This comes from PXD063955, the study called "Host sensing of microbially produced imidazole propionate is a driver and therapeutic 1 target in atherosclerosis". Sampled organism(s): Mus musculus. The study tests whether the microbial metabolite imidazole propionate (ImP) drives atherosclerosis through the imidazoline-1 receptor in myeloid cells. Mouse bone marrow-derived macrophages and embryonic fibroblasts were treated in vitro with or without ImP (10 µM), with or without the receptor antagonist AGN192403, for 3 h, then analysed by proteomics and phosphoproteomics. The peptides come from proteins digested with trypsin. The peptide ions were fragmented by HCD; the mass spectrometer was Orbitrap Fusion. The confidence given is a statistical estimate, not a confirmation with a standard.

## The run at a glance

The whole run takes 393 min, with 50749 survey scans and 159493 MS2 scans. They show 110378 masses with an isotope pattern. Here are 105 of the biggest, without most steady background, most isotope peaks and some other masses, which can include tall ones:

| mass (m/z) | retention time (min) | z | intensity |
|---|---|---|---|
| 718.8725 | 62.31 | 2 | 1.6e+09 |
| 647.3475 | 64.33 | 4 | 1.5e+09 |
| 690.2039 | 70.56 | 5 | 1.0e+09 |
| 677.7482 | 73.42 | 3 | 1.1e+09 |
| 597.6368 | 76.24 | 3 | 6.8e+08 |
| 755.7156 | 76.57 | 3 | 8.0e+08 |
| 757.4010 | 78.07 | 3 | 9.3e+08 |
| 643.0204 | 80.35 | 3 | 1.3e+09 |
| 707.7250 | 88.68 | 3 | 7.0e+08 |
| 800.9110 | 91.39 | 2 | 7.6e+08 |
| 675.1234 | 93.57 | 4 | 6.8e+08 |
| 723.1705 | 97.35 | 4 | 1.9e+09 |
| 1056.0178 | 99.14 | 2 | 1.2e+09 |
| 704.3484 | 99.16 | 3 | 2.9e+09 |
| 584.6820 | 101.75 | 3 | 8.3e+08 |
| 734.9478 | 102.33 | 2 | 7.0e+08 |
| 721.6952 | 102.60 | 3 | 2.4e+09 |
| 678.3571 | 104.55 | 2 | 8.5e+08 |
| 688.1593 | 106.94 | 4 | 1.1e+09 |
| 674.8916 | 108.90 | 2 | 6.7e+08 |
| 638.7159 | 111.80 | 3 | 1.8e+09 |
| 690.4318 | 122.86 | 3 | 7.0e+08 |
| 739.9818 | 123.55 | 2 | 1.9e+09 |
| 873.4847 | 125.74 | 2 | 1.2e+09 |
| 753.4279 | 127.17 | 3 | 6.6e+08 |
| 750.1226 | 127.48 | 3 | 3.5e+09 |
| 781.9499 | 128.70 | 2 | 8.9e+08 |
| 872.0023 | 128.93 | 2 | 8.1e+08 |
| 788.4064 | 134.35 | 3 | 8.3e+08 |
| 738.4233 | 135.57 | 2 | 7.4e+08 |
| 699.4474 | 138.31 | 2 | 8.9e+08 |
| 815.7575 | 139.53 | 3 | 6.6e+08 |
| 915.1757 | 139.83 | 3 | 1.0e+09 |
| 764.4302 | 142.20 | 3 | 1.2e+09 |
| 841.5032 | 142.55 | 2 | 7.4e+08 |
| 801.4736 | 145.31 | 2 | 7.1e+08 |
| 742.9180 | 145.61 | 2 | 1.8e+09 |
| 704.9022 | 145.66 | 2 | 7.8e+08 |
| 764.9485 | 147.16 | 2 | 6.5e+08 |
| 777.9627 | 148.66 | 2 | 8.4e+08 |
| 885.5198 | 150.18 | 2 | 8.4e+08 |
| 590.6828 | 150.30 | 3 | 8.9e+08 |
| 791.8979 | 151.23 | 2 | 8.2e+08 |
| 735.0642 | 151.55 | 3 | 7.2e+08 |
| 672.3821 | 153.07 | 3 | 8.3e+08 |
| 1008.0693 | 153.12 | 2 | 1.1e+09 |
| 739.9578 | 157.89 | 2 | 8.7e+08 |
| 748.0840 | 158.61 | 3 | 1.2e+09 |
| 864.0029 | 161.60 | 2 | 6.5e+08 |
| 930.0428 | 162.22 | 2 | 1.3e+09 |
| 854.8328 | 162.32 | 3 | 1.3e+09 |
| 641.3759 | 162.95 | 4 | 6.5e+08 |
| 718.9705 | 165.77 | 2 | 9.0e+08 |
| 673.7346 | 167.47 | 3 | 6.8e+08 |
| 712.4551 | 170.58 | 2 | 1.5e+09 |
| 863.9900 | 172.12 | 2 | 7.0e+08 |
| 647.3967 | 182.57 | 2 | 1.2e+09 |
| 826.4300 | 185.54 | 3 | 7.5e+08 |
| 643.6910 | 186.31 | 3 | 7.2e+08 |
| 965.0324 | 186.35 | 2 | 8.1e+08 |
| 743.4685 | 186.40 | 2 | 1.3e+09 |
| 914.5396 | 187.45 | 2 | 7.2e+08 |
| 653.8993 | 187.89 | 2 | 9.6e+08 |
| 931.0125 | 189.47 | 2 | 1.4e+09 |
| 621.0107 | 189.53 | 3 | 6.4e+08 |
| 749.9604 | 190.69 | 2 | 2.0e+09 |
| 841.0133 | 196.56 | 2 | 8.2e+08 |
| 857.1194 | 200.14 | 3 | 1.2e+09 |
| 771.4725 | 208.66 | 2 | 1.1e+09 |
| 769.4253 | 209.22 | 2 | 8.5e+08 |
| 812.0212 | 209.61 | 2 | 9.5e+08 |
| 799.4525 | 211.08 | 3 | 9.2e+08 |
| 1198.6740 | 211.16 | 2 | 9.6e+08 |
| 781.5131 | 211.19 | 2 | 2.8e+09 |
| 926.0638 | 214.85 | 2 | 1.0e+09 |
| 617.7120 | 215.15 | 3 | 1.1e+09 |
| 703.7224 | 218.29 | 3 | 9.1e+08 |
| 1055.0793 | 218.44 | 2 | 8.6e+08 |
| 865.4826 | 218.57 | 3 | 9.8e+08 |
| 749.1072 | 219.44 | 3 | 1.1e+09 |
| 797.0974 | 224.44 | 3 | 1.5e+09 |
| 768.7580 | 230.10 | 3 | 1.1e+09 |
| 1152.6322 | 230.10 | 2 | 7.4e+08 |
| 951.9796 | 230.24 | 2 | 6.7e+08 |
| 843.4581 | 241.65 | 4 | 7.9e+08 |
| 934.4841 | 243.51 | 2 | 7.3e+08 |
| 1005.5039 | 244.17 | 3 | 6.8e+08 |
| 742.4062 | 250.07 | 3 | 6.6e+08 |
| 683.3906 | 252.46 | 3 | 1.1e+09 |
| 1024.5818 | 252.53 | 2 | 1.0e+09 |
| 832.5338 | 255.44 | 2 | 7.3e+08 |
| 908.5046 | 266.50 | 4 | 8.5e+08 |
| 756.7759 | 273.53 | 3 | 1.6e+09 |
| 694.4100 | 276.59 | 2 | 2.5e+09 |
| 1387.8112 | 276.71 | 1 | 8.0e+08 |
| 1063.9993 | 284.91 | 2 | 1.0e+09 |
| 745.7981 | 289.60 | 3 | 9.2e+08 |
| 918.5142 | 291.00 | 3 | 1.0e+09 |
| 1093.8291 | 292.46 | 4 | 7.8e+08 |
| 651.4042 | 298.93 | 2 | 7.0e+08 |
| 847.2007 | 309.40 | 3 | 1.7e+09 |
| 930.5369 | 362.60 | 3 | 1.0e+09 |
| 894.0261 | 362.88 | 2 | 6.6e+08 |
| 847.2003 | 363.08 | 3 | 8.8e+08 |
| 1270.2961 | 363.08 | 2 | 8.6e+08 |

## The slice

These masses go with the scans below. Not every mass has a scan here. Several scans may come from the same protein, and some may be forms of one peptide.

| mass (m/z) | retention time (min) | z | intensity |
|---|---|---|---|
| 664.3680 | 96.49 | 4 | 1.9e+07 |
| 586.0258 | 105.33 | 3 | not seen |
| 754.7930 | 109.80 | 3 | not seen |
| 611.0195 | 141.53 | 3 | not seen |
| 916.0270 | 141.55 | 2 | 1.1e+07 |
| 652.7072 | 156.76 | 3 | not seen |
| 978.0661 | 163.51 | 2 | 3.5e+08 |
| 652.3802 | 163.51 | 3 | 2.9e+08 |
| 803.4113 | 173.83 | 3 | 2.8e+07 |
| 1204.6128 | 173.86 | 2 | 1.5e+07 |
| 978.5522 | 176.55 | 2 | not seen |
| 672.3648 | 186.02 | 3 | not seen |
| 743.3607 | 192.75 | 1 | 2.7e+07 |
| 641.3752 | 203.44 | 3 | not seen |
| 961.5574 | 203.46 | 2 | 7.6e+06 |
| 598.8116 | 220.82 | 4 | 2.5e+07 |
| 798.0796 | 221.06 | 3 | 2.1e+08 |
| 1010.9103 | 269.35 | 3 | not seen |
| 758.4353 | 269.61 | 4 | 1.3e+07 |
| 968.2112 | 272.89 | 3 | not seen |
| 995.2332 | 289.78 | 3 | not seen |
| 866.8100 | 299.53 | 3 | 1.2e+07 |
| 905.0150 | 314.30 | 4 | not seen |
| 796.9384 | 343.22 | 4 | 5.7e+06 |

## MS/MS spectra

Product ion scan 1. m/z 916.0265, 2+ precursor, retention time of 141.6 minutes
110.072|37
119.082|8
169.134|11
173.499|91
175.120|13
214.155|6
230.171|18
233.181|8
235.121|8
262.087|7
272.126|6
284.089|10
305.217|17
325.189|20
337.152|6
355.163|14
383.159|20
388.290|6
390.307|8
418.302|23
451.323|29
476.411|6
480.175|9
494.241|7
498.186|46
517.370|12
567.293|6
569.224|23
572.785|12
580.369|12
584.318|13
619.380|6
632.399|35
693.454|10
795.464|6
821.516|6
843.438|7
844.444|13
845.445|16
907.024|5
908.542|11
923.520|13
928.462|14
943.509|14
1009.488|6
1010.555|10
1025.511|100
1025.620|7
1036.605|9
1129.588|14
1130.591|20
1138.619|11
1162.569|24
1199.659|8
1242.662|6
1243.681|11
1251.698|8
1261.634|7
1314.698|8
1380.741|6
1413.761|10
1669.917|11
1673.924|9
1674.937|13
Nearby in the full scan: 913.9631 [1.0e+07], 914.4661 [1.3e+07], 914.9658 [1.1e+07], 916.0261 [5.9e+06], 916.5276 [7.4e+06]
Best hit: [TMTpro]-LVDYQSQLEK[TMTpro]
Confidence in the match: confident, 99%
From: Utrophin (Utrn, E9Q6R7)
Annotation: intact tag at 305.217, a1 at 390.307, b1 at 418.302, y1 at 451.323, b2 at 517.370, y2 at 580.369, b3 at 632.399, y3 at 693.454, b4 at 795.464, y4 at 821.516, p-H2O²⁺ at 907.024, y5 at 908.542, b5 at 923.520, b6 at 1010.555, y6 at 1036.605, b7 at 1138.619, y7 at 1199.659, b8 at 1251.698, y8 at 1314.698, b9 at 1380.741, y9 at 1413.761

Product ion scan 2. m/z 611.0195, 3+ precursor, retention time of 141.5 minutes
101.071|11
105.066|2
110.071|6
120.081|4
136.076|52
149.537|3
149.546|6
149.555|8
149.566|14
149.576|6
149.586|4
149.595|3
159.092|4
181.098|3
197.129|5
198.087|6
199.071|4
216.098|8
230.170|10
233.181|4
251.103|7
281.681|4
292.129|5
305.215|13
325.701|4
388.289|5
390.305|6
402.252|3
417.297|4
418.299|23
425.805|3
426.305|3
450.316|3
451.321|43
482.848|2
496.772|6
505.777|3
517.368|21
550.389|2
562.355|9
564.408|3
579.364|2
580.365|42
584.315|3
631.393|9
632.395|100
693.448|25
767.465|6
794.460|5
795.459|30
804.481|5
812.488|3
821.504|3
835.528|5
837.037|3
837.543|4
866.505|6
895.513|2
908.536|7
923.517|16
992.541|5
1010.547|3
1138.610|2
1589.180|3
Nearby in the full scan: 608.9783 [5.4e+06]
The same neutral mass as scan 1, in a different charge state and at about the same time. The peaks in common include scan 1's b5, b6, b7, y1, y2, y3, y4 and y5.
Best hit: [TMTpro]-LVDYQSQLEK[TMTpro]
Confidence in the match: confident, 99%
From: Utrophin (Utrn, E9Q6R7)
Annotation: imm. Q at 101.071, imm. Y at 136.076, internal QS-H2O at 198.087, internal QS at 216.098, y2-H2O²⁺ at 281.681, internal YQ at 292.129, intact tag at 305.215, a1 at 390.305, y4-H2O²⁺ at 402.252, b1 at 418.299, y1 at 451.321, b2 at 517.368, y2-H2O at 562.355, y2 at 580.365, b3 at 632.395, y3 at 693.448, a4 at 767.465, b4 at 795.459, y4-NH3 at 804.481, y4 at 821.504, y5 at 908.536, b5 at 923.517, b6-H2O at 992.541, b6 at 1010.547, b7 at 1138.610

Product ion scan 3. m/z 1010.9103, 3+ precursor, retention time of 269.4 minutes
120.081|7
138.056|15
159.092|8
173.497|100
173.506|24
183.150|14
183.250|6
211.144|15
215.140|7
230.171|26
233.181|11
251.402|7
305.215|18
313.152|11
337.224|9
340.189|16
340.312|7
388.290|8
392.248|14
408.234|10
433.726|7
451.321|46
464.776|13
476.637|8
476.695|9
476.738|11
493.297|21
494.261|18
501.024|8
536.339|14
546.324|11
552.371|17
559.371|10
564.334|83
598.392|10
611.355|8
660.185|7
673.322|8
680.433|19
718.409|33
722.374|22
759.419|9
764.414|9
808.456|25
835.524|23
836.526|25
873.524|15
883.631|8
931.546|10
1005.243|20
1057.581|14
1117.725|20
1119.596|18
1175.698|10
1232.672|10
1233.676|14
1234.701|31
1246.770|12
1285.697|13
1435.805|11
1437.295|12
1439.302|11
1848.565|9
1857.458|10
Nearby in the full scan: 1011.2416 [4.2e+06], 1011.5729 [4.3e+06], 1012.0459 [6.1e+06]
Best hit: [TMTpro]-STAPGPLELDLTGDLESFK[TMTpro]K[TMTpro]
Confidence in the match: confident, 99%
From: Rho GDP-dissociation inhibitor 1 (Arhgdia, Q99PT1)
Annotation: imm. F at 120.081, intact tag at 305.215, internal PLE at 340.189, b1 at 392.248, y1 at 451.321, b2 at 493.297, internal PGPLE at 494.261, a3 at 536.339, b3-H2O at 546.324, y4²⁺ at 559.371, b3 at 564.334, y6²⁺ at 680.433, b5 at 718.409, y10²⁺ at 873.524, y2 at 883.631, p-NH3³⁺ at 1005.243, b8 at 1057.581, y4 at 1117.725, y5 at 1246.770, b10 at 1285.697

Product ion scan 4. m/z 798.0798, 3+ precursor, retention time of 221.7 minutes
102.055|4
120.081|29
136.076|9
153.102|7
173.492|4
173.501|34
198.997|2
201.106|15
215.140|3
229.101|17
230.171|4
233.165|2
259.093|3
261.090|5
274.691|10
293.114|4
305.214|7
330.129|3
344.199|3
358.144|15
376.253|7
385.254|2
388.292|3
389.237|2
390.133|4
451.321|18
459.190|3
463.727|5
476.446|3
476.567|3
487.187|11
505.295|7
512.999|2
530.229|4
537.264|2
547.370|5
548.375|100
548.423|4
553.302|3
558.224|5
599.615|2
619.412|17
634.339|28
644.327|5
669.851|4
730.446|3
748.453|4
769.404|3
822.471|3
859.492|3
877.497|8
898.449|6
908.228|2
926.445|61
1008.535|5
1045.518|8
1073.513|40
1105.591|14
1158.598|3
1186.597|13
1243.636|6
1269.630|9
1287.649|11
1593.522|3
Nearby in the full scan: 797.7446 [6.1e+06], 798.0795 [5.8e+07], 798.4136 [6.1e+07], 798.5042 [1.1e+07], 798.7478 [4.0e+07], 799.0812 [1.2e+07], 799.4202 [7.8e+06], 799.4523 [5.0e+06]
Best hit: [TMTpro]-AEEYEFLTPMEEAPK[TMTpro]
Confidence in the match: confident, 99%
From: Rho GDP-dissociation inhibitor 1 (Arhgdia, Q99PT1)
Annotation: imm. E at 102.055, imm. F at 120.081, imm. Y at 136.076, internal PM-CO at 201.106, internal LT at 215.140, internal PM at 229.101, internal EE at 259.093, internal ME at 261.090, y2²⁺ at 274.691, internal EY at 293.114, intact tag at 305.214, internal EEA at 330.129, internal PME at 358.144, b1 at 376.253, internal MEE at 390.133, y1 at 451.321, internal TPME at 459.190, internal PMEE at 487.187, b2 at 505.295, y2 at 548.375, y7²⁺ at 553.302, internal PMEEA at 558.224, y3 at 619.412, b3 at 634.339, y4-H2O at 730.446, y4 at 748.453, y5-H2O at 859.492, y5 at 877.497, a5 at 898.449, b5 at 926.445, y6 at 1008.535, a6 at 1045.518, b6 at 1073.513, y7 at 1105.591, a7 at 1158.598, b7 at 1186.597, b8-H2O at 1269.630, b8 at 1287.649

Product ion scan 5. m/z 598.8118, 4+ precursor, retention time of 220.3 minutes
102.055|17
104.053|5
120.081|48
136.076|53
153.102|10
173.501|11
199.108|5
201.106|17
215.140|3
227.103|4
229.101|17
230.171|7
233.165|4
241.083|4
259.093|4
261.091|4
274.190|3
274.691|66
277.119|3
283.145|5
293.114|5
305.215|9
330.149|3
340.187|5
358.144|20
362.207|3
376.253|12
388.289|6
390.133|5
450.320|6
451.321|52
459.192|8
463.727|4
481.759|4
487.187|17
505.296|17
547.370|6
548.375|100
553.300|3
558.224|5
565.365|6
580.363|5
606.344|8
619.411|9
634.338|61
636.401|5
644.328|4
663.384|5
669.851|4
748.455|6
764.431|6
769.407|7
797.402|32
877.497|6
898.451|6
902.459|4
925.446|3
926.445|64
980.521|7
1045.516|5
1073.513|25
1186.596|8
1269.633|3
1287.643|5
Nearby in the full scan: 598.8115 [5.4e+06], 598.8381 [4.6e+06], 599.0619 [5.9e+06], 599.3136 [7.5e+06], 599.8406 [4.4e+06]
The same neutral mass as scan 4, in a different charge state. Shared peaks include that scan's b8, y1, y2, y2²⁺, y3, y4, y5 and y7²⁺.
Best hit: [TMTpro]-AEEYEFLTPMEEAPK[TMTpro]
Confidence in the match: confident, 99%
From: Rho GDP-dissociation inhibitor 1 (Arhgdia, Q99PT1)
Annotation: imm. E at 102.055, imm. M at 104.053, imm. F at 120.081, imm. Y at 136.076, internal TP at 199.108, internal PM-CO at 201.106, internal LT at 215.140, internal PM at 229.101, internal EE-H2O at 241.083, internal EE at 259.093, internal ME at 261.091, y2²⁺ at 274.691, internal EF at 277.119, internal EY at 293.114, intact tag at 305.215, internal TPM at 330.149, internal PME at 358.144, internal FLT at 362.207, b1 at 376.253, internal MEE at 390.133, y1 at 451.321, internal TPME at 459.192, internal PMEE at 487.187, b2 at 505.296, y2 at 548.375, y7²⁺ at 553.300, internal PMEEA at 558.224, a3 at 606.344, y3 at 619.411, b3 at 634.338, y4 at 748.455, a4 at 769.407, b4 at 797.402, y5 at 877.497, a5 at 898.451, b5 at 926.445, a6 at 1045.516, b6 at 1073.513, b7 at 1186.596, b8-H2O at 1269.633, b8 at 1287.643

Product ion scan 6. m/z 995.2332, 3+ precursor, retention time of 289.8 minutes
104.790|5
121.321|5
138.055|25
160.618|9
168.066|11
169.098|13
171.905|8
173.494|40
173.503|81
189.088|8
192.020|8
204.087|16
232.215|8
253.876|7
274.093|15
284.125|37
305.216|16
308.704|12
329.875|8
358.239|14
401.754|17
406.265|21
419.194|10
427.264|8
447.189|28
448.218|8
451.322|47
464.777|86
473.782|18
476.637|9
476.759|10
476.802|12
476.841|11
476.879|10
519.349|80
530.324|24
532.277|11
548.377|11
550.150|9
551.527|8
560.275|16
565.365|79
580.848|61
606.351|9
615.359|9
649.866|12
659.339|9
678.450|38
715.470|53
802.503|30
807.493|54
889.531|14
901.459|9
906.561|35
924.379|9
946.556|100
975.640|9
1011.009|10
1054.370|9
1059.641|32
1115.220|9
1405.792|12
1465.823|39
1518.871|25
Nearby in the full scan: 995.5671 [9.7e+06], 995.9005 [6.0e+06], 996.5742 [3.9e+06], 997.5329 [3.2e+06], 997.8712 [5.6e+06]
Best hit: [TMTpro]-TIPVSSGITSSALPADYLVEINK[TMTpro]
Confidence in the match: confident, 99%
From: Utrophin (Utrn, E9Q6R7)
Annotation: internal PA at 169.098, internal TS at 189.088, internal PAD at 284.125, intact tag at 305.216, b1 at 406.265, internal PADY at 447.189, y1 at 451.322, b2 at 519.349, internal PADYL at 560.275, y2 at 565.365, internal PADYLV at 659.339, y3 at 678.450, b4 at 715.470, b5 at 802.503, y4 at 807.493, b6 at 889.531, y5 at 906.561, b7 at 946.556, b8 at 1059.641, b12 at 1405.792, y10 at 1465.823, b13 at 1518.871

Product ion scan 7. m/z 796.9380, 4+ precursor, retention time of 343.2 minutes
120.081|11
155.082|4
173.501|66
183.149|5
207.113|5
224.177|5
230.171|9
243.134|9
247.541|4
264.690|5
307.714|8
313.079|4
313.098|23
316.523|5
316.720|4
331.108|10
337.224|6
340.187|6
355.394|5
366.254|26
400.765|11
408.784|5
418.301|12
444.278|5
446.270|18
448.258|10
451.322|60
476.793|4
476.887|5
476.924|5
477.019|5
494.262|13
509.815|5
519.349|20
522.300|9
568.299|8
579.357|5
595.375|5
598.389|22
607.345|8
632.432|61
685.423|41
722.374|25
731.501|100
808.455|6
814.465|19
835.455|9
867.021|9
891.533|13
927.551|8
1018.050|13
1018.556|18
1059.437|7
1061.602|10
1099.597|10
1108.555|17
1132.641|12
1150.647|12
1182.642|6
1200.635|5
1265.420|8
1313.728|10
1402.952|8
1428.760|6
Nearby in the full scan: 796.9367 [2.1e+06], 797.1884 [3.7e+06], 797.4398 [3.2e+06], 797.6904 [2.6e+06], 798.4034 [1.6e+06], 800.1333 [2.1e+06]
Best hit: [TMTpro]-LTLVC[Carbamidomethyl]STAPGPLELDLTGDLESFK[TMTpro]
Confidence in the match: confident, 99%
From: Rho GDP-dissociation inhibitor 1 (Arhgdia, Q99PT1)
Annotation: imm. F at 120.081, internal PG at 155.082, internal LE at 243.134, internal PLE at 340.187, b1 at 418.301, y1 at 451.322, internal PGPLE at 494.262, b2 at 519.349, internal PLELD at 568.299, y2 at 598.389, internal PGPLEL at 607.345, b3 at 632.432, y3 at 685.423, b4 at 731.501, y4 at 814.465, b5 at 891.533, y5 at 927.551, y16²⁺ at 1018.050, y16²⁺ isotope at 1018.556, b7-H2O at 1061.602, y7 at 1099.597, b8-H2O at 1132.641, b8 at 1150.647, y8-H2O at 1182.642, y9 at 1313.728, y10 at 1428.760

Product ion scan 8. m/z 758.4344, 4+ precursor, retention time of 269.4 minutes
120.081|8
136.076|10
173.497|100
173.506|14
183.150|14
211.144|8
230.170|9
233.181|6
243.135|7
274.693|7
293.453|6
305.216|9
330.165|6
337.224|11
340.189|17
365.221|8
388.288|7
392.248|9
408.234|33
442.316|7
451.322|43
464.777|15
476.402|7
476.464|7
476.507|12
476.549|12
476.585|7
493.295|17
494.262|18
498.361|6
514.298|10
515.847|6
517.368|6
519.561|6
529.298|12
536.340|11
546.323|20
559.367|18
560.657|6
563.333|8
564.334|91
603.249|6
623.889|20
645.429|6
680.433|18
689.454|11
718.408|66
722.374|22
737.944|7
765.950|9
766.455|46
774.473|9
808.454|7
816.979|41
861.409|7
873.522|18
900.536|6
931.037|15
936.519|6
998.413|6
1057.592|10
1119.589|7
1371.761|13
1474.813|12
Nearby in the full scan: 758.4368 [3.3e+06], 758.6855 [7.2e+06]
The same neutral mass as scan 3, in a different charge state and at about the same time. The peaks in common include scan 3's b2, b3, b5, b8, y1, y4²⁺, y6²⁺ and y10²⁺.
Best hit: [TMTpro]-STAPGPLELDLTGDLESFK[TMTpro]K[TMTpro]
Confidence in the match: confident, 99%
From: Rho GDP-dissociation inhibitor 1 (Arhgdia, Q99PT1)
Annotation: imm. F at 120.081, internal PL-CO at 183.150, internal PL at 211.144, internal LE at 243.135, intact tag at 305.216, internal DLT at 330.165, internal PLE at 340.189, internal PGPL at 365.221, b1 at 392.248, y2²⁺ at 442.316, y1 at 451.322, b2 at 493.295, internal PGPLE at 494.262, y3²⁺ at 515.847, a3 at 536.340, b3-H2O at 546.323, y4²⁺ at 559.367, b3 at 564.334, y5²⁺ at 623.889, y6²⁺ at 680.433, b5 at 718.408, y7²⁺ at 737.944, y8²⁺ at 766.455, y9²⁺ at 816.979, y10²⁺ at 873.522, y11²⁺ at 931.037, b8 at 1057.592

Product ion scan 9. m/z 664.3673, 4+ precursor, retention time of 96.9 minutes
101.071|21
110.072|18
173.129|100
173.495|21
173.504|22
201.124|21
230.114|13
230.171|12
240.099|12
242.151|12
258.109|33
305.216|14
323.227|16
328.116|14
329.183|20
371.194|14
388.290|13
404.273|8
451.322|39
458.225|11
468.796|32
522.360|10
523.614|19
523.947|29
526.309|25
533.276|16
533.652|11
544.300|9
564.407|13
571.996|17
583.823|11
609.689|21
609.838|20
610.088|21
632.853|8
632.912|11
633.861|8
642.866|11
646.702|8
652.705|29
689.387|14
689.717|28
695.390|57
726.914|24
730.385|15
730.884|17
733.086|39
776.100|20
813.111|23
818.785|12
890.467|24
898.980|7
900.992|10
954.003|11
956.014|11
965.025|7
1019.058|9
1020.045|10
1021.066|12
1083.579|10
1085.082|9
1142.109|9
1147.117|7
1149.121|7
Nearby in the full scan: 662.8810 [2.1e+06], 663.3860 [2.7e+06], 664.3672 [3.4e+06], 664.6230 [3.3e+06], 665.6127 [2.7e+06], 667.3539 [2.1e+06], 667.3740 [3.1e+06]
Best hit: SIQEIQELDK[TMTpro]DDESLRK[TMTpro]
Confidence in the match: confident, 99%
From: Rho GDP-dissociation inhibitor 1 (Arhgdia, Q99PT1)
Annotation: imm. Q at 101.071, a2 at 173.129, b2 at 201.124, internal QE-CO at 230.114, internal QE-H2O at 240.099, internal IQ at 242.151, internal QE at 258.109, intact tag at 305.216, b3 at 329.183, internal IQE at 371.194, y4²⁺ at 404.273, y1 at 451.322, b4 at 458.225, y5²⁺ at 468.796, y6²⁺ at 526.309, y8³⁺ at 533.652, y9³⁺ at 571.996, y7²⁺ at 583.823, y10³⁺ at 609.689, y11³⁺ at 652.705, y12³⁺ at 695.390, y13³⁺ at 733.086, y14³⁺ at 776.100, y15³⁺ at 818.785

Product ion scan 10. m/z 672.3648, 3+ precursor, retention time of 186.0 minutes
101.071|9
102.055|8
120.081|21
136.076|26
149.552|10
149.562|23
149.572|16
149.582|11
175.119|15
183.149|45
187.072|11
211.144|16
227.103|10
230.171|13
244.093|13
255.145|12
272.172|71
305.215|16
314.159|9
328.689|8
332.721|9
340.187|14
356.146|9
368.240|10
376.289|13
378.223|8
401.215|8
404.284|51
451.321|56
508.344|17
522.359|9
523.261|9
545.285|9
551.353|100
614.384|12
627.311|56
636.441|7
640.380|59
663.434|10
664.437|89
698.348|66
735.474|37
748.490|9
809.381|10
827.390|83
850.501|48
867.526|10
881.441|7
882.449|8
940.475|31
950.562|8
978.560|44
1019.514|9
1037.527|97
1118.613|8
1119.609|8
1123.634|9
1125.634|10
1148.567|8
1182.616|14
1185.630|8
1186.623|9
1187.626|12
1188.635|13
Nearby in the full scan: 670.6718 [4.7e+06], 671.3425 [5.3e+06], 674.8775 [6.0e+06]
Best hit: [TMTpro]-VFLADQPIEAPEEPR
Confidence in the match: confident, 99%
From: Utrophin (Utrn, E9Q6R7)
Annotation: imm. Q at 101.071, imm. E at 102.055, imm. F at 120.081, y1 at 175.119, internal PI-CO at 183.149, internal AD at 187.072, internal PI at 211.144, internal PE at 227.103, internal DQ at 244.093, y2-NH3 at 255.145, y2 at 272.172, intact tag at 305.215, y5²⁺ at 314.159, internal PIE at 340.187, internal PEE at 356.146, a1 at 376.289, y3 at 401.215, b1 at 404.284, b2 at 551.353, y5 at 627.311, a3 at 636.441, b3 at 664.437, y6 at 698.348, b4 at 735.474, y7-H2O at 809.381, y7 at 827.390, b5 at 850.501, y8 at 940.475, a6 at 950.562, b6 at 978.560, y9-H2O at 1019.514, y9 at 1037.527, y10-NH3 at 1148.567

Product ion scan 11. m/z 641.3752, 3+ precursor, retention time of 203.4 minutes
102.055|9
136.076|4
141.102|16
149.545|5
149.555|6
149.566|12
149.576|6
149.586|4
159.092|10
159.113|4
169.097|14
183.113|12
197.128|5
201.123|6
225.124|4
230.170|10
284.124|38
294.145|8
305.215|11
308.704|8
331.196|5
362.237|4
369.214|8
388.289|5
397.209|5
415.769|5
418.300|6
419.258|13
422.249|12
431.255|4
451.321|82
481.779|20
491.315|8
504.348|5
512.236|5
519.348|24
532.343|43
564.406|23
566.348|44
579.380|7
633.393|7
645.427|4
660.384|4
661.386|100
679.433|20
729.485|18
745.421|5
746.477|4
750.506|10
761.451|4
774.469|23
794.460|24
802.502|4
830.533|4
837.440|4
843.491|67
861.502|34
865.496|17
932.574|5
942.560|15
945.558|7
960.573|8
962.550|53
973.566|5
Best hit: [TMTpro]-GGLEISVPADLDK[TMTpro]
Confidence in the match: confident, 99%
From: Utrophin (Utrn, E9Q6R7)
Annotation: imm. E at 102.055, internal PA-CO at 141.102, internal PA at 169.097, internal IS-H2O at 183.113, internal VP at 197.128, internal IS at 201.123, internal PAD at 284.124, intact tag at 305.215, b1 at 362.237, internal PADL at 397.209, b2 at 419.258, y1 at 451.321, y6²⁺ at 481.779, a3 at 504.348, internal PADLD at 512.236, b3 at 532.343, y2 at 566.348, a4 at 633.393, b4 at 661.386, y3 at 679.433, a5 at 746.477, b5 at 774.469, y4 at 794.460, b6-H2O at 843.491, b6 at 861.502, y5 at 865.496, a7 at 932.574, b7-H2O at 942.560, b7 at 960.573, y6 at 962.550

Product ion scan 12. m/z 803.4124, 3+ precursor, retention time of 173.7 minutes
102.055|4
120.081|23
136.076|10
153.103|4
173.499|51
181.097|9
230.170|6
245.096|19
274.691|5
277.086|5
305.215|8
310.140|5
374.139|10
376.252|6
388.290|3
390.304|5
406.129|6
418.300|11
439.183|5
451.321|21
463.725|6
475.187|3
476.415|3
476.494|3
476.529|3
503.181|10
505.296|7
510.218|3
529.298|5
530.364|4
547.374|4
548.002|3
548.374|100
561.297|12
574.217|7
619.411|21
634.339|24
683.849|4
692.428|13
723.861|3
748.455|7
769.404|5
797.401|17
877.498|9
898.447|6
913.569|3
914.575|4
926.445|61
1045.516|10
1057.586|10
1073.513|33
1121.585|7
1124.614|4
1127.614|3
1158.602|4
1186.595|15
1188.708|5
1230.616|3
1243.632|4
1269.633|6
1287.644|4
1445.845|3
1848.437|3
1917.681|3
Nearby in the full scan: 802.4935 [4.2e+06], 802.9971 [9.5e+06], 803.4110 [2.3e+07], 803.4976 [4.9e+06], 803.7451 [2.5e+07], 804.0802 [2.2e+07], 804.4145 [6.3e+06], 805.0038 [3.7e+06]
Relative to scan 5, the neutral mass is about 16.00 Da heavier. The peaks in common include that scan's b7, b8, y1, y2, y2²⁺, y3, y4 and y5. Moved by the same mass, divided by the ion's charge: that scan's y7²⁺ to 561.297.
Best hit: [TMTpro]-AEEYEFLTPM[Oxidation]EEAPK[TMTpro]
Confidence in the match: confident, 99%
From: Rho GDP-dissociation inhibitor 1 (Arhgdia, Q99PT1)
Annotation: imm. E at 102.055, imm. F at 120.081, imm. Y at 136.076, internal PM[Oxidation] at 245.096, y2²⁺ at 274.691, internal M[Oxidation]E at 277.086, intact tag at 305.215, internal PM[Oxidation]E at 374.139, b1 at 376.252, internal M[Oxidation]EE at 406.129, y1 at 451.321, internal TPM[Oxidation]E at 475.187, internal PM[Oxidation]EE at 503.181, b2 at 505.296, y7-CH4SO²⁺ at 529.298, y2-H2O at 530.364, y2 at 548.374, y7²⁺ at 561.297, internal PM[Oxidation]EEA at 574.217, y3 at 619.411, b3 at 634.339, y4 at 748.455, a4 at 769.404, b4 at 797.401, y5 at 877.498, a5 at 898.447, b5 at 926.445, a6 at 1045.516, y7-CH4SO at 1057.586, b6 at 1073.513, y7 at 1121.585, a7 at 1158.602, b7 at 1186.595, b8-H2O at 1269.633, b8 at 1287.644

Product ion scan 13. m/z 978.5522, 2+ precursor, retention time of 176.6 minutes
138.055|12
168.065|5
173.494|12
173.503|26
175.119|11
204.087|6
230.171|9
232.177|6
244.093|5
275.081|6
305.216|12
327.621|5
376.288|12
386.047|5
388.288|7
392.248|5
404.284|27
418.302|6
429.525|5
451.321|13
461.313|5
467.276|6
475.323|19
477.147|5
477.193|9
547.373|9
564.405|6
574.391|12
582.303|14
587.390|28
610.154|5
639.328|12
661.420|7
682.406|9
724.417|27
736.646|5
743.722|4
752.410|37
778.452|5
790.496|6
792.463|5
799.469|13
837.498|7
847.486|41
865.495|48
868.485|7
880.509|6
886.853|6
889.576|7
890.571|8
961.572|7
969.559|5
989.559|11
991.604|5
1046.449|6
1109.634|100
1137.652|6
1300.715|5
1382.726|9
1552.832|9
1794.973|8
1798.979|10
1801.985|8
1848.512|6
Best hit: [TMTpro]-VAVSADPNVPN[Deamidated]VIVTR
Confidence in the match: confident, 98%
From: Rho GDP-dissociation inhibitor 1 (Arhgdia, Q99PT1)
Annotation: y1 at 175.119, intact tag at 305.216, a1 at 376.288, b1 at 404.284, b2 at 475.323, b3 at 574.391, y5 at 587.390, b4 at 661.420, y7 at 799.469, b6 at 847.486, p-H2O²⁺ at 969.559, y10 at 1109.634, y13 at 1382.726, y15 at 1552.832

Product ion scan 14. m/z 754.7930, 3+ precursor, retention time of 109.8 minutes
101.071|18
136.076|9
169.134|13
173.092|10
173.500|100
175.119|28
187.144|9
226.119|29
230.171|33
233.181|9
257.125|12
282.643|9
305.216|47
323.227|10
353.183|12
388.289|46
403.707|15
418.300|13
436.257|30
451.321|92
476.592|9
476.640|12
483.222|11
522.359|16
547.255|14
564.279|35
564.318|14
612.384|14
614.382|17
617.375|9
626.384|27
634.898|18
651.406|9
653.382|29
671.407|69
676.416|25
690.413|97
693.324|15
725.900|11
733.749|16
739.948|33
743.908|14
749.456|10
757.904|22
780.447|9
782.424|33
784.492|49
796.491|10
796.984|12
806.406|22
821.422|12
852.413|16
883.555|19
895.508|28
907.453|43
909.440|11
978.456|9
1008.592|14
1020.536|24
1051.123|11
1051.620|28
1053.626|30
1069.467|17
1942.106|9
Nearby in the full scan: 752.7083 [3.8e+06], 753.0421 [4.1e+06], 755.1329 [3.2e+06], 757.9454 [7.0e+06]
Best hit: [TMTpro]-LK[TMTpro]GESQQVLGYK[TMTpro]
Confidence in the match: confident, 99%
From: Utrophin (Utrn, E9Q6R7)
Annotation: imm. Q at 101.071, imm. Y at 136.076, intact tag at 305.216, b1 at 418.300, y1 at 451.321, y2 at 614.382, b6-H2O²⁺ at 617.375, b6²⁺ at 626.384, y3 at 671.407, b7²⁺ at 690.413, b8²⁺ at 739.948, y4 at 784.492, b9²⁺ at 796.491, y5 at 883.555
Likely co-fragmented peptide: [TMTpro]-M[Oxidation]EDGVGC[Carbamidomethyl]LETAEEAK[TMTpro], 3+, precursor 755.04. Ions: y2 at 522.359, y3 at 651.406, y4 at 780.447, b5 at 852.413, b6 at 909.440, b7 at 1069.467

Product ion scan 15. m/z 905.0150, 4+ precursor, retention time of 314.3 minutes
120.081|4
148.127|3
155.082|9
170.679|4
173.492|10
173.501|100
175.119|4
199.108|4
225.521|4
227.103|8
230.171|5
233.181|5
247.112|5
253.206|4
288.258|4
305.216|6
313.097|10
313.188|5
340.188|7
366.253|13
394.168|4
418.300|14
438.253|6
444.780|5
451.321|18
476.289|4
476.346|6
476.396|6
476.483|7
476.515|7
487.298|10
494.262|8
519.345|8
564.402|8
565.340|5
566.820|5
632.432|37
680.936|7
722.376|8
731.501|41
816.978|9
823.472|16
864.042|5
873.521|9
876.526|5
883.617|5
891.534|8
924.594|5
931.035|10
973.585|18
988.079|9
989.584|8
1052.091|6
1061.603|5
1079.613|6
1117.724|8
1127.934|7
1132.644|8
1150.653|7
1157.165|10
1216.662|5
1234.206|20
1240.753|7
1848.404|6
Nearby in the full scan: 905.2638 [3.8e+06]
Compared with scan 7, this peptide measures about 432.31 Da heavier. Shared peaks include scan 7's b1, b2, b3, b4, b5, b8 and y1. Moved by the same mass, divided by the ion's charge: scan 7's y3 to 1117.724 (y4 here), y16²⁺ to 1234.206 (y17²⁺ here).
Best hit: [TMTpro]-LTLVC[Carbamidomethyl]STAPGPLELDLTGDLESFK[TMTpro]K[TMTpro]
Confidence in the match: confident, 99%
From: Rho GDP-dissociation inhibitor 1 (Arhgdia, Q99PT1)
Annotation: imm. F at 120.081, intact tag at 305.216, internal PLE at 340.188, b1 at 418.300, y1 at 451.321, internal PGPLE at 494.262, b2 at 519.345, b3 at 632.432, b4 at 731.501, y9²⁺ at 816.978, y10²⁺ at 873.521, y2 at 883.617, b5 at 891.534, y11²⁺ at 931.035, y13²⁺ at 1052.091, b7-H2O at 1061.603, b7 at 1079.613, y4 at 1117.724, b8-H2O at 1132.644, b8 at 1150.653, y15²⁺ at 1157.165, y17²⁺ at 1234.206

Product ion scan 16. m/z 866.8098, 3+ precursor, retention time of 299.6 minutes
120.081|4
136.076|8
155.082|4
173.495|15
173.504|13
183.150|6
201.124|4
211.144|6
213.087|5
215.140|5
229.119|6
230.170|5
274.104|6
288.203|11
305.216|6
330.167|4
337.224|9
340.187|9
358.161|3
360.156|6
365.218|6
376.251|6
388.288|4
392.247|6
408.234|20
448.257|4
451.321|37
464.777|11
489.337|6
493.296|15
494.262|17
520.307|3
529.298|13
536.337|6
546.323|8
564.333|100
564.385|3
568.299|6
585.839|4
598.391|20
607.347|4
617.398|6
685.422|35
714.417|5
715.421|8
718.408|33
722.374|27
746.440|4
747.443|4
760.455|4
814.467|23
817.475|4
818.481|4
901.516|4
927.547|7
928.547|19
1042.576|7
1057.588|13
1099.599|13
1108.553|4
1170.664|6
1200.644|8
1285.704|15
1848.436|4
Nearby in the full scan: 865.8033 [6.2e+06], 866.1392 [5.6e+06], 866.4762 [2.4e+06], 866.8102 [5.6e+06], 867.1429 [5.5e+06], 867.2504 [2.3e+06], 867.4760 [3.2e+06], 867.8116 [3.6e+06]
Compared with scan 8, the neutral mass is about 432.30 Da lighter. Recurring here: that scan's b1, b2, b3, b5, b8 and y1.
Best hit: [TMTpro]-STAPGPLELDLTGDLESFK[TMTpro]
Confidence in the match: confident, 99%
From: Rho GDP-dissociation inhibitor 1 (Arhgdia, Q99PT1)
Annotation: imm. F at 120.081, internal PG at 155.082, internal PL-CO at 183.150, internal LD-CO at 201.124, internal PL at 211.144, internal LT at 215.140, internal LD at 229.119, internal TGD at 274.104, intact tag at 305.216, internal DLT at 330.167, internal PLE at 340.187, internal ELD at 358.161, internal PGPL at 365.218, b1 at 392.247, y1 at 451.321, b2 at 493.296, internal PGPLE at 494.262, a3 at 536.337, b3-H2O at 546.323, b3 at 564.333, internal PLELD at 568.299, y2 at 598.391, internal PGPLEL at 607.347, y3 at 685.422, b5 at 718.408, y4 at 814.467, y5 at 927.547, b7 at 928.547, y6 at 1042.576, b8 at 1057.588, y7 at 1099.599, b9 at 1170.664, y8 at 1200.644, b10 at 1285.704

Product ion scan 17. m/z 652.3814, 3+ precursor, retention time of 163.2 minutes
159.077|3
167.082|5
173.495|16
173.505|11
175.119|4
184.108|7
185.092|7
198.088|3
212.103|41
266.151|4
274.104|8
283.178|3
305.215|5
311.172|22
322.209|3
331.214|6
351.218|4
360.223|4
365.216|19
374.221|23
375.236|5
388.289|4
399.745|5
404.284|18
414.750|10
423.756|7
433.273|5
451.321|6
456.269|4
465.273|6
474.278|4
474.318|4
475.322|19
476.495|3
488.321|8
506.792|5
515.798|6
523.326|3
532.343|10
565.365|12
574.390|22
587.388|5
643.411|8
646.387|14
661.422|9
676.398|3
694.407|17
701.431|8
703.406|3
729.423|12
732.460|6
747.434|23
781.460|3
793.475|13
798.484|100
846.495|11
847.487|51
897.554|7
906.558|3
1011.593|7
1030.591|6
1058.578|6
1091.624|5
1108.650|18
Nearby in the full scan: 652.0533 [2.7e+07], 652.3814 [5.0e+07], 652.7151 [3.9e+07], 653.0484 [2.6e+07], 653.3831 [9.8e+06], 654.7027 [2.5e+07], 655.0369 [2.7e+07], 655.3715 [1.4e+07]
Relative to scan 13, the neutral mass is about 0.97 Da lighter. Shared peaks include scan 13's b1, b2, b3, b4, b6, y1 and y5. Shifted by that mass: scan 13's y7 to 798.484, y10 to 1108.650.
Best hit: [TMTpro]-VAVSADPNVPNVIVTR
Confidence in the match: confident, 99%
From: Rho GDP-dissociation inhibitor 1 (Arhgdia, Q99PT1)
Annotation: internal SA at 159.077, y1 at 175.119, internal PN-CO at 184.108, internal PN at 212.103, internal SAD at 274.104, intact tag at 305.215, internal PNV at 311.172, y6²⁺ at 351.218, y3 at 375.236, y7²⁺ at 399.745, b1 at 404.284, b2 at 475.322, y4 at 488.321, internal PNVIV at 523.326, b3 at 574.390, y5 at 587.388, b4-H2O at 643.411, b4 at 661.422, y6 at 701.431, b5 at 732.460, y7-NH3 at 781.460, y7 at 798.484, b6 at 847.487, y8 at 897.554, y9 at 1011.593, a8 at 1030.591, b8 at 1058.578, y10-NH3 at 1091.624, y10 at 1108.650
Likely co-fragmented peptide: [TMTpro]-AGVNTVTTLVENK[TMTpro], 3+, precursor 652.05. Ions: b2 at 433.273, y1 at 451.321, b3 at 532.343, y2 at 565.365, b4 at 646.387, y3 at 694.407, b5 at 747.434, y4 at 793.475, y5 at 906.558

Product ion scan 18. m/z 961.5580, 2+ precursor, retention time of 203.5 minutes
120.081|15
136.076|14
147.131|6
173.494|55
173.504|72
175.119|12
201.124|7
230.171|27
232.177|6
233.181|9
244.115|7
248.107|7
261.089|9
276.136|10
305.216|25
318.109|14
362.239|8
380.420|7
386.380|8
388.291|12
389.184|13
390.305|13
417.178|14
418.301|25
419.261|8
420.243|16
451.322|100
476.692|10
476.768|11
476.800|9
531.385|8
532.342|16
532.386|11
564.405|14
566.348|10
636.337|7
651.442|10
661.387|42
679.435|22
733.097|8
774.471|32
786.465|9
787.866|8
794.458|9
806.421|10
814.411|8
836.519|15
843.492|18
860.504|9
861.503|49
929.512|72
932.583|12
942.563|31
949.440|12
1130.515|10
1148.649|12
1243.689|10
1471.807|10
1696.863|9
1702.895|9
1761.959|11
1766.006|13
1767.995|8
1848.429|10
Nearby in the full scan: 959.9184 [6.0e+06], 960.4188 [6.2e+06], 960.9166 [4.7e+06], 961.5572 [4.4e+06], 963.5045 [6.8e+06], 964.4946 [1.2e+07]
The same neutral mass as scan 11, at another charge and at about the same time. Recurring here: that scan's b3, b4, b5, b6, y1, y2, y3 and y4.
Best hit: [TMTpro]-GGLEISVPADLDK[TMTpro]
Confidence in the match: confident, 99%
From: Utrophin (Utrn, E9Q6R7)
Annotation: intact tag at 305.216, b1 at 362.239, b2 at 419.261, y1 at 451.322, b3 at 532.342, y2 at 566.348, b4 at 661.387, y3 at 679.435, b5 at 774.471, y4 at 794.458, b6-H2O at 843.492, b6 at 861.503, b7-H2O at 942.563, y8 at 1148.649, b10 at 1243.689, b12 at 1471.807

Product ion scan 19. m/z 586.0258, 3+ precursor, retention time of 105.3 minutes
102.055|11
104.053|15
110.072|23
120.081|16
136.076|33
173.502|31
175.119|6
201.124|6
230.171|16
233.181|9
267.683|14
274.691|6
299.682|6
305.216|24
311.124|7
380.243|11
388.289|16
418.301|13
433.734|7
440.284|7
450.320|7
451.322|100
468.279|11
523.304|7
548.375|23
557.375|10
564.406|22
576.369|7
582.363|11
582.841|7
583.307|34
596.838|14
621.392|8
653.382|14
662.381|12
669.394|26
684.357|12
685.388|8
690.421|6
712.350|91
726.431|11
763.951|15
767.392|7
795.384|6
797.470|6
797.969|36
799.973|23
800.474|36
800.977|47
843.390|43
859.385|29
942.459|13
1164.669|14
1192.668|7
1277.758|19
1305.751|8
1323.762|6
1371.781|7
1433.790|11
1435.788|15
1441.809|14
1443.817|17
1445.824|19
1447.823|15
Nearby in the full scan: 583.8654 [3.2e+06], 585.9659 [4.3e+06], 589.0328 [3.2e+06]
Best hit: [TMTpro]-LRPSEASFLK[TMTpro]
Confidence in the match: probable, 90%
From: Utrophin (Utrn, E9Q6R7)
Annotation: imm. E at 102.055, imm. F at 120.081, intact tag at 305.216, b1 at 418.301, y1 at 451.322, b7²⁺ at 523.304, b2-NH3 at 557.375, y2 at 564.406, b8²⁺ at 596.838, b9²⁺ at 653.382, y8-H2O at 1164.669, b8 at 1192.668, a9 at 1277.758, b9 at 1305.751

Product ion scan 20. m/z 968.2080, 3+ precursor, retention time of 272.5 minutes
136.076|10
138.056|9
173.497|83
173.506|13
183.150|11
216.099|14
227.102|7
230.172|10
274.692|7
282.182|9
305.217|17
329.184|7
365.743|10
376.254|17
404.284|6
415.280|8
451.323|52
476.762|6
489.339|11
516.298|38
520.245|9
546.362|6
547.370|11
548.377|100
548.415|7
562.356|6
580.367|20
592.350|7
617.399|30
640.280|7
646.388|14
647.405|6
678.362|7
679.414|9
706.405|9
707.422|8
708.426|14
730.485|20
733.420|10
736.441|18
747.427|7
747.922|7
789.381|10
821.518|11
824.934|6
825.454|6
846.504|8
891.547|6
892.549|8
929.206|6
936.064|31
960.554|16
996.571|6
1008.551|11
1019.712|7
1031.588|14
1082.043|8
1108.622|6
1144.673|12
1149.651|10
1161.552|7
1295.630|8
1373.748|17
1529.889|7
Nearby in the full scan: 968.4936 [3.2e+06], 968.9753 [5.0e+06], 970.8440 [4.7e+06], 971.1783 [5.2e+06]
Best hit: [TMTpro]-AAQASLNALNDPIAVEQALQEK[TMTpro]
Confidence in the match: confident, 99%
From: Utrophin (Utrn, E9Q6R7)
Annotation: internal PIA at 282.182, intact tag at 305.217, b1 at 376.254, y1 at 451.323, y2-H2O at 562.356, y2 at 580.367, b4 at 646.388, y3 at 708.426, b5 at 733.420, y4 at 821.518, b6 at 846.504, y5 at 892.549, b7 at 960.554, b8 at 1031.588, b9 at 1144.673, y7 at 1149.651, b11 at 1373.748, y11 at 1529.889

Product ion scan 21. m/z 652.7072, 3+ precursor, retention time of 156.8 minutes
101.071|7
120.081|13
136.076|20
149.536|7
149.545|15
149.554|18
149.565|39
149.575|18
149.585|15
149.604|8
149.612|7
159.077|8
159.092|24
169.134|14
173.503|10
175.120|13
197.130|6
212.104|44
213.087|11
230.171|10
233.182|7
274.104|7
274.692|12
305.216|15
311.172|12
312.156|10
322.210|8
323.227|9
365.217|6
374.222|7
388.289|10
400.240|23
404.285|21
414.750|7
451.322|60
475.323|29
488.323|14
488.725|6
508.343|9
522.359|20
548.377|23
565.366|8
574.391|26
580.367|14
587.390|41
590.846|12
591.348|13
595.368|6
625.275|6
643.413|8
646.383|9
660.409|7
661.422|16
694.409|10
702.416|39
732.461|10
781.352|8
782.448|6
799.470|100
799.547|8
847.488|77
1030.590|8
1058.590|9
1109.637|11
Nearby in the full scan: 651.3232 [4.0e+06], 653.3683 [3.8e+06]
The same neutral mass as scan 13, at another charge, but 20 min earlier. Shared peaks include scan 13's b2, b3, b4, b6, y1, y5, y7 and y10.
Best hit: [TMTpro]-VAVSADPNVPN[Deamidated]VIVTR
Confidence in the match: confident, 99%
From: Rho GDP-dissociation inhibitor 1 (Arhgdia, Q99PT1)
Annotation: internal SA at 159.077, internal VP-CO at 169.134, y1 at 175.120, internal VP at 197.130, internal PN at 212.104, internal DP at 213.087, internal SAD at 274.104, intact tag at 305.216, internal PNV at 311.172, internal VPN[Deamidated] at 312.156, y7²⁺ at 400.240, b1 at 404.285, b2 at 475.323, y4 at 488.323, b3 at 574.391, y5 at 587.390, b4-H2O at 643.413, b4 at 661.422, y6 at 702.416, b5 at 732.461, y7-NH3 at 782.448, y7 at 799.470, b6 at 847.488, a8 at 1030.590, b8 at 1058.590, y10 at 1109.637

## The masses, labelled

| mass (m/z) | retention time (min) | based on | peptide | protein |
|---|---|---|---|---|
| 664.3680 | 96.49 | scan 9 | SIQEIQELDK[TMTpro]DDESLRK[TMTpro] | Arhgdia |
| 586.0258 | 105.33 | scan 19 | [TMTpro]-LRPSEASFLK[TMTpro] | Utrn |
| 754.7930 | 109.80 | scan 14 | [TMTpro]-LK[TMTpro]GESQQVLGYK[TMTpro] | Utrn |
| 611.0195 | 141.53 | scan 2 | [TMTpro]-LVDYQSQLEK[TMTpro] | Utrn |
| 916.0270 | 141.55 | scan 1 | [TMTpro]-LVDYQSQLEK[TMTpro] | Utrn |
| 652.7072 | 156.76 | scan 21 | [TMTpro]-VAVSADPNVPN[Deamidated]VIVTR | Arhgdia |
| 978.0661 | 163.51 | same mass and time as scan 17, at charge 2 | [TMTpro]-VAVSADPNVPNVIVTR | Arhgdia |
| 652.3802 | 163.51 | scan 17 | [TMTpro]-VAVSADPNVPNVIVTR | Arhgdia |
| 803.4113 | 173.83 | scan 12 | [TMTpro]-AEEYEFLTPM[Oxidation]EEAPK[TMTpro] | Arhgdia |
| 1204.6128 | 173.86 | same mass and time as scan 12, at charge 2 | [TMTpro]-AEEYEFLTPM[Oxidation]EEAPK[TMTpro] | Arhgdia |
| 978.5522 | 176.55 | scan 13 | [TMTpro]-VAVSADPNVPN[Deamidated]VIVTR | Arhgdia |
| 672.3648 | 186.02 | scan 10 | [TMTpro]-VFLADQPIEAPEEPR | Utrn |
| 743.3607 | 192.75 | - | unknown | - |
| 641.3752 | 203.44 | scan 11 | [TMTpro]-GGLEISVPADLDK[TMTpro] | Utrn |
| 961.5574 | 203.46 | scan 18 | [TMTpro]-GGLEISVPADLDK[TMTpro] | Utrn |
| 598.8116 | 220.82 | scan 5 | [TMTpro]-AEEYEFLTPMEEAPK[TMTpro] | Arhgdia |
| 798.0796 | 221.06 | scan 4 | [TMTpro]-AEEYEFLTPMEEAPK[TMTpro] | Arhgdia |
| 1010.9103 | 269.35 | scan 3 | [TMTpro]-STAPGPLELDLTGDLESFK[TMTpro]K[TMTpro] | Arhgdia |
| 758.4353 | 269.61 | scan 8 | [TMTpro]-STAPGPLELDLTGDLESFK[TMTpro]K[TMTpro] | Arhgdia |
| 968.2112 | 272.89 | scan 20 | [TMTpro]-AAQASLNALNDPIAVEQALQEK[TMTpro] | Utrn |
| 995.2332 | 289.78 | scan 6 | [TMTpro]-TIPVSSGITSSALPADYLVEINK[TMTpro] | Utrn |
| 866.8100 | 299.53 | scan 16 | [TMTpro]-STAPGPLELDLTGDLESFK[TMTpro] | Arhgdia |
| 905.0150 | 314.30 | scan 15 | [TMTpro]-LTLVC[Carbamidomethyl]STAPGPLELDLTGDLESFK[TMTpro]K[TMTpro] | Arhgdia |
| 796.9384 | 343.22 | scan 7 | [TMTpro]-LTLVC[Carbamidomethyl]STAPGPLELDLTGDLESFK[TMTpro] | Arhgdia |

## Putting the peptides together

- Scans 1, 2, 6, 10, 11, 14, 18, 19 and 20: 7 peptides of Utrophin (Utrn, E9Q6R7). These scans cover residues 929-950, 1099-1108, 1856-1878, 2046-2055, 2079-2090, 2219-2231 and 2623-2637 of its 3430 residues.
- Scans 3, 4, 5, 7, 8, 9, 12, 13, 15, 16, 17 and 21: 7 peptides of Rho GDP-dissociation inhibitor 1 (Arhgdia, Q99PT1). These scans cover residues 34-50, 59-99 and 153-167 of its 204 residues.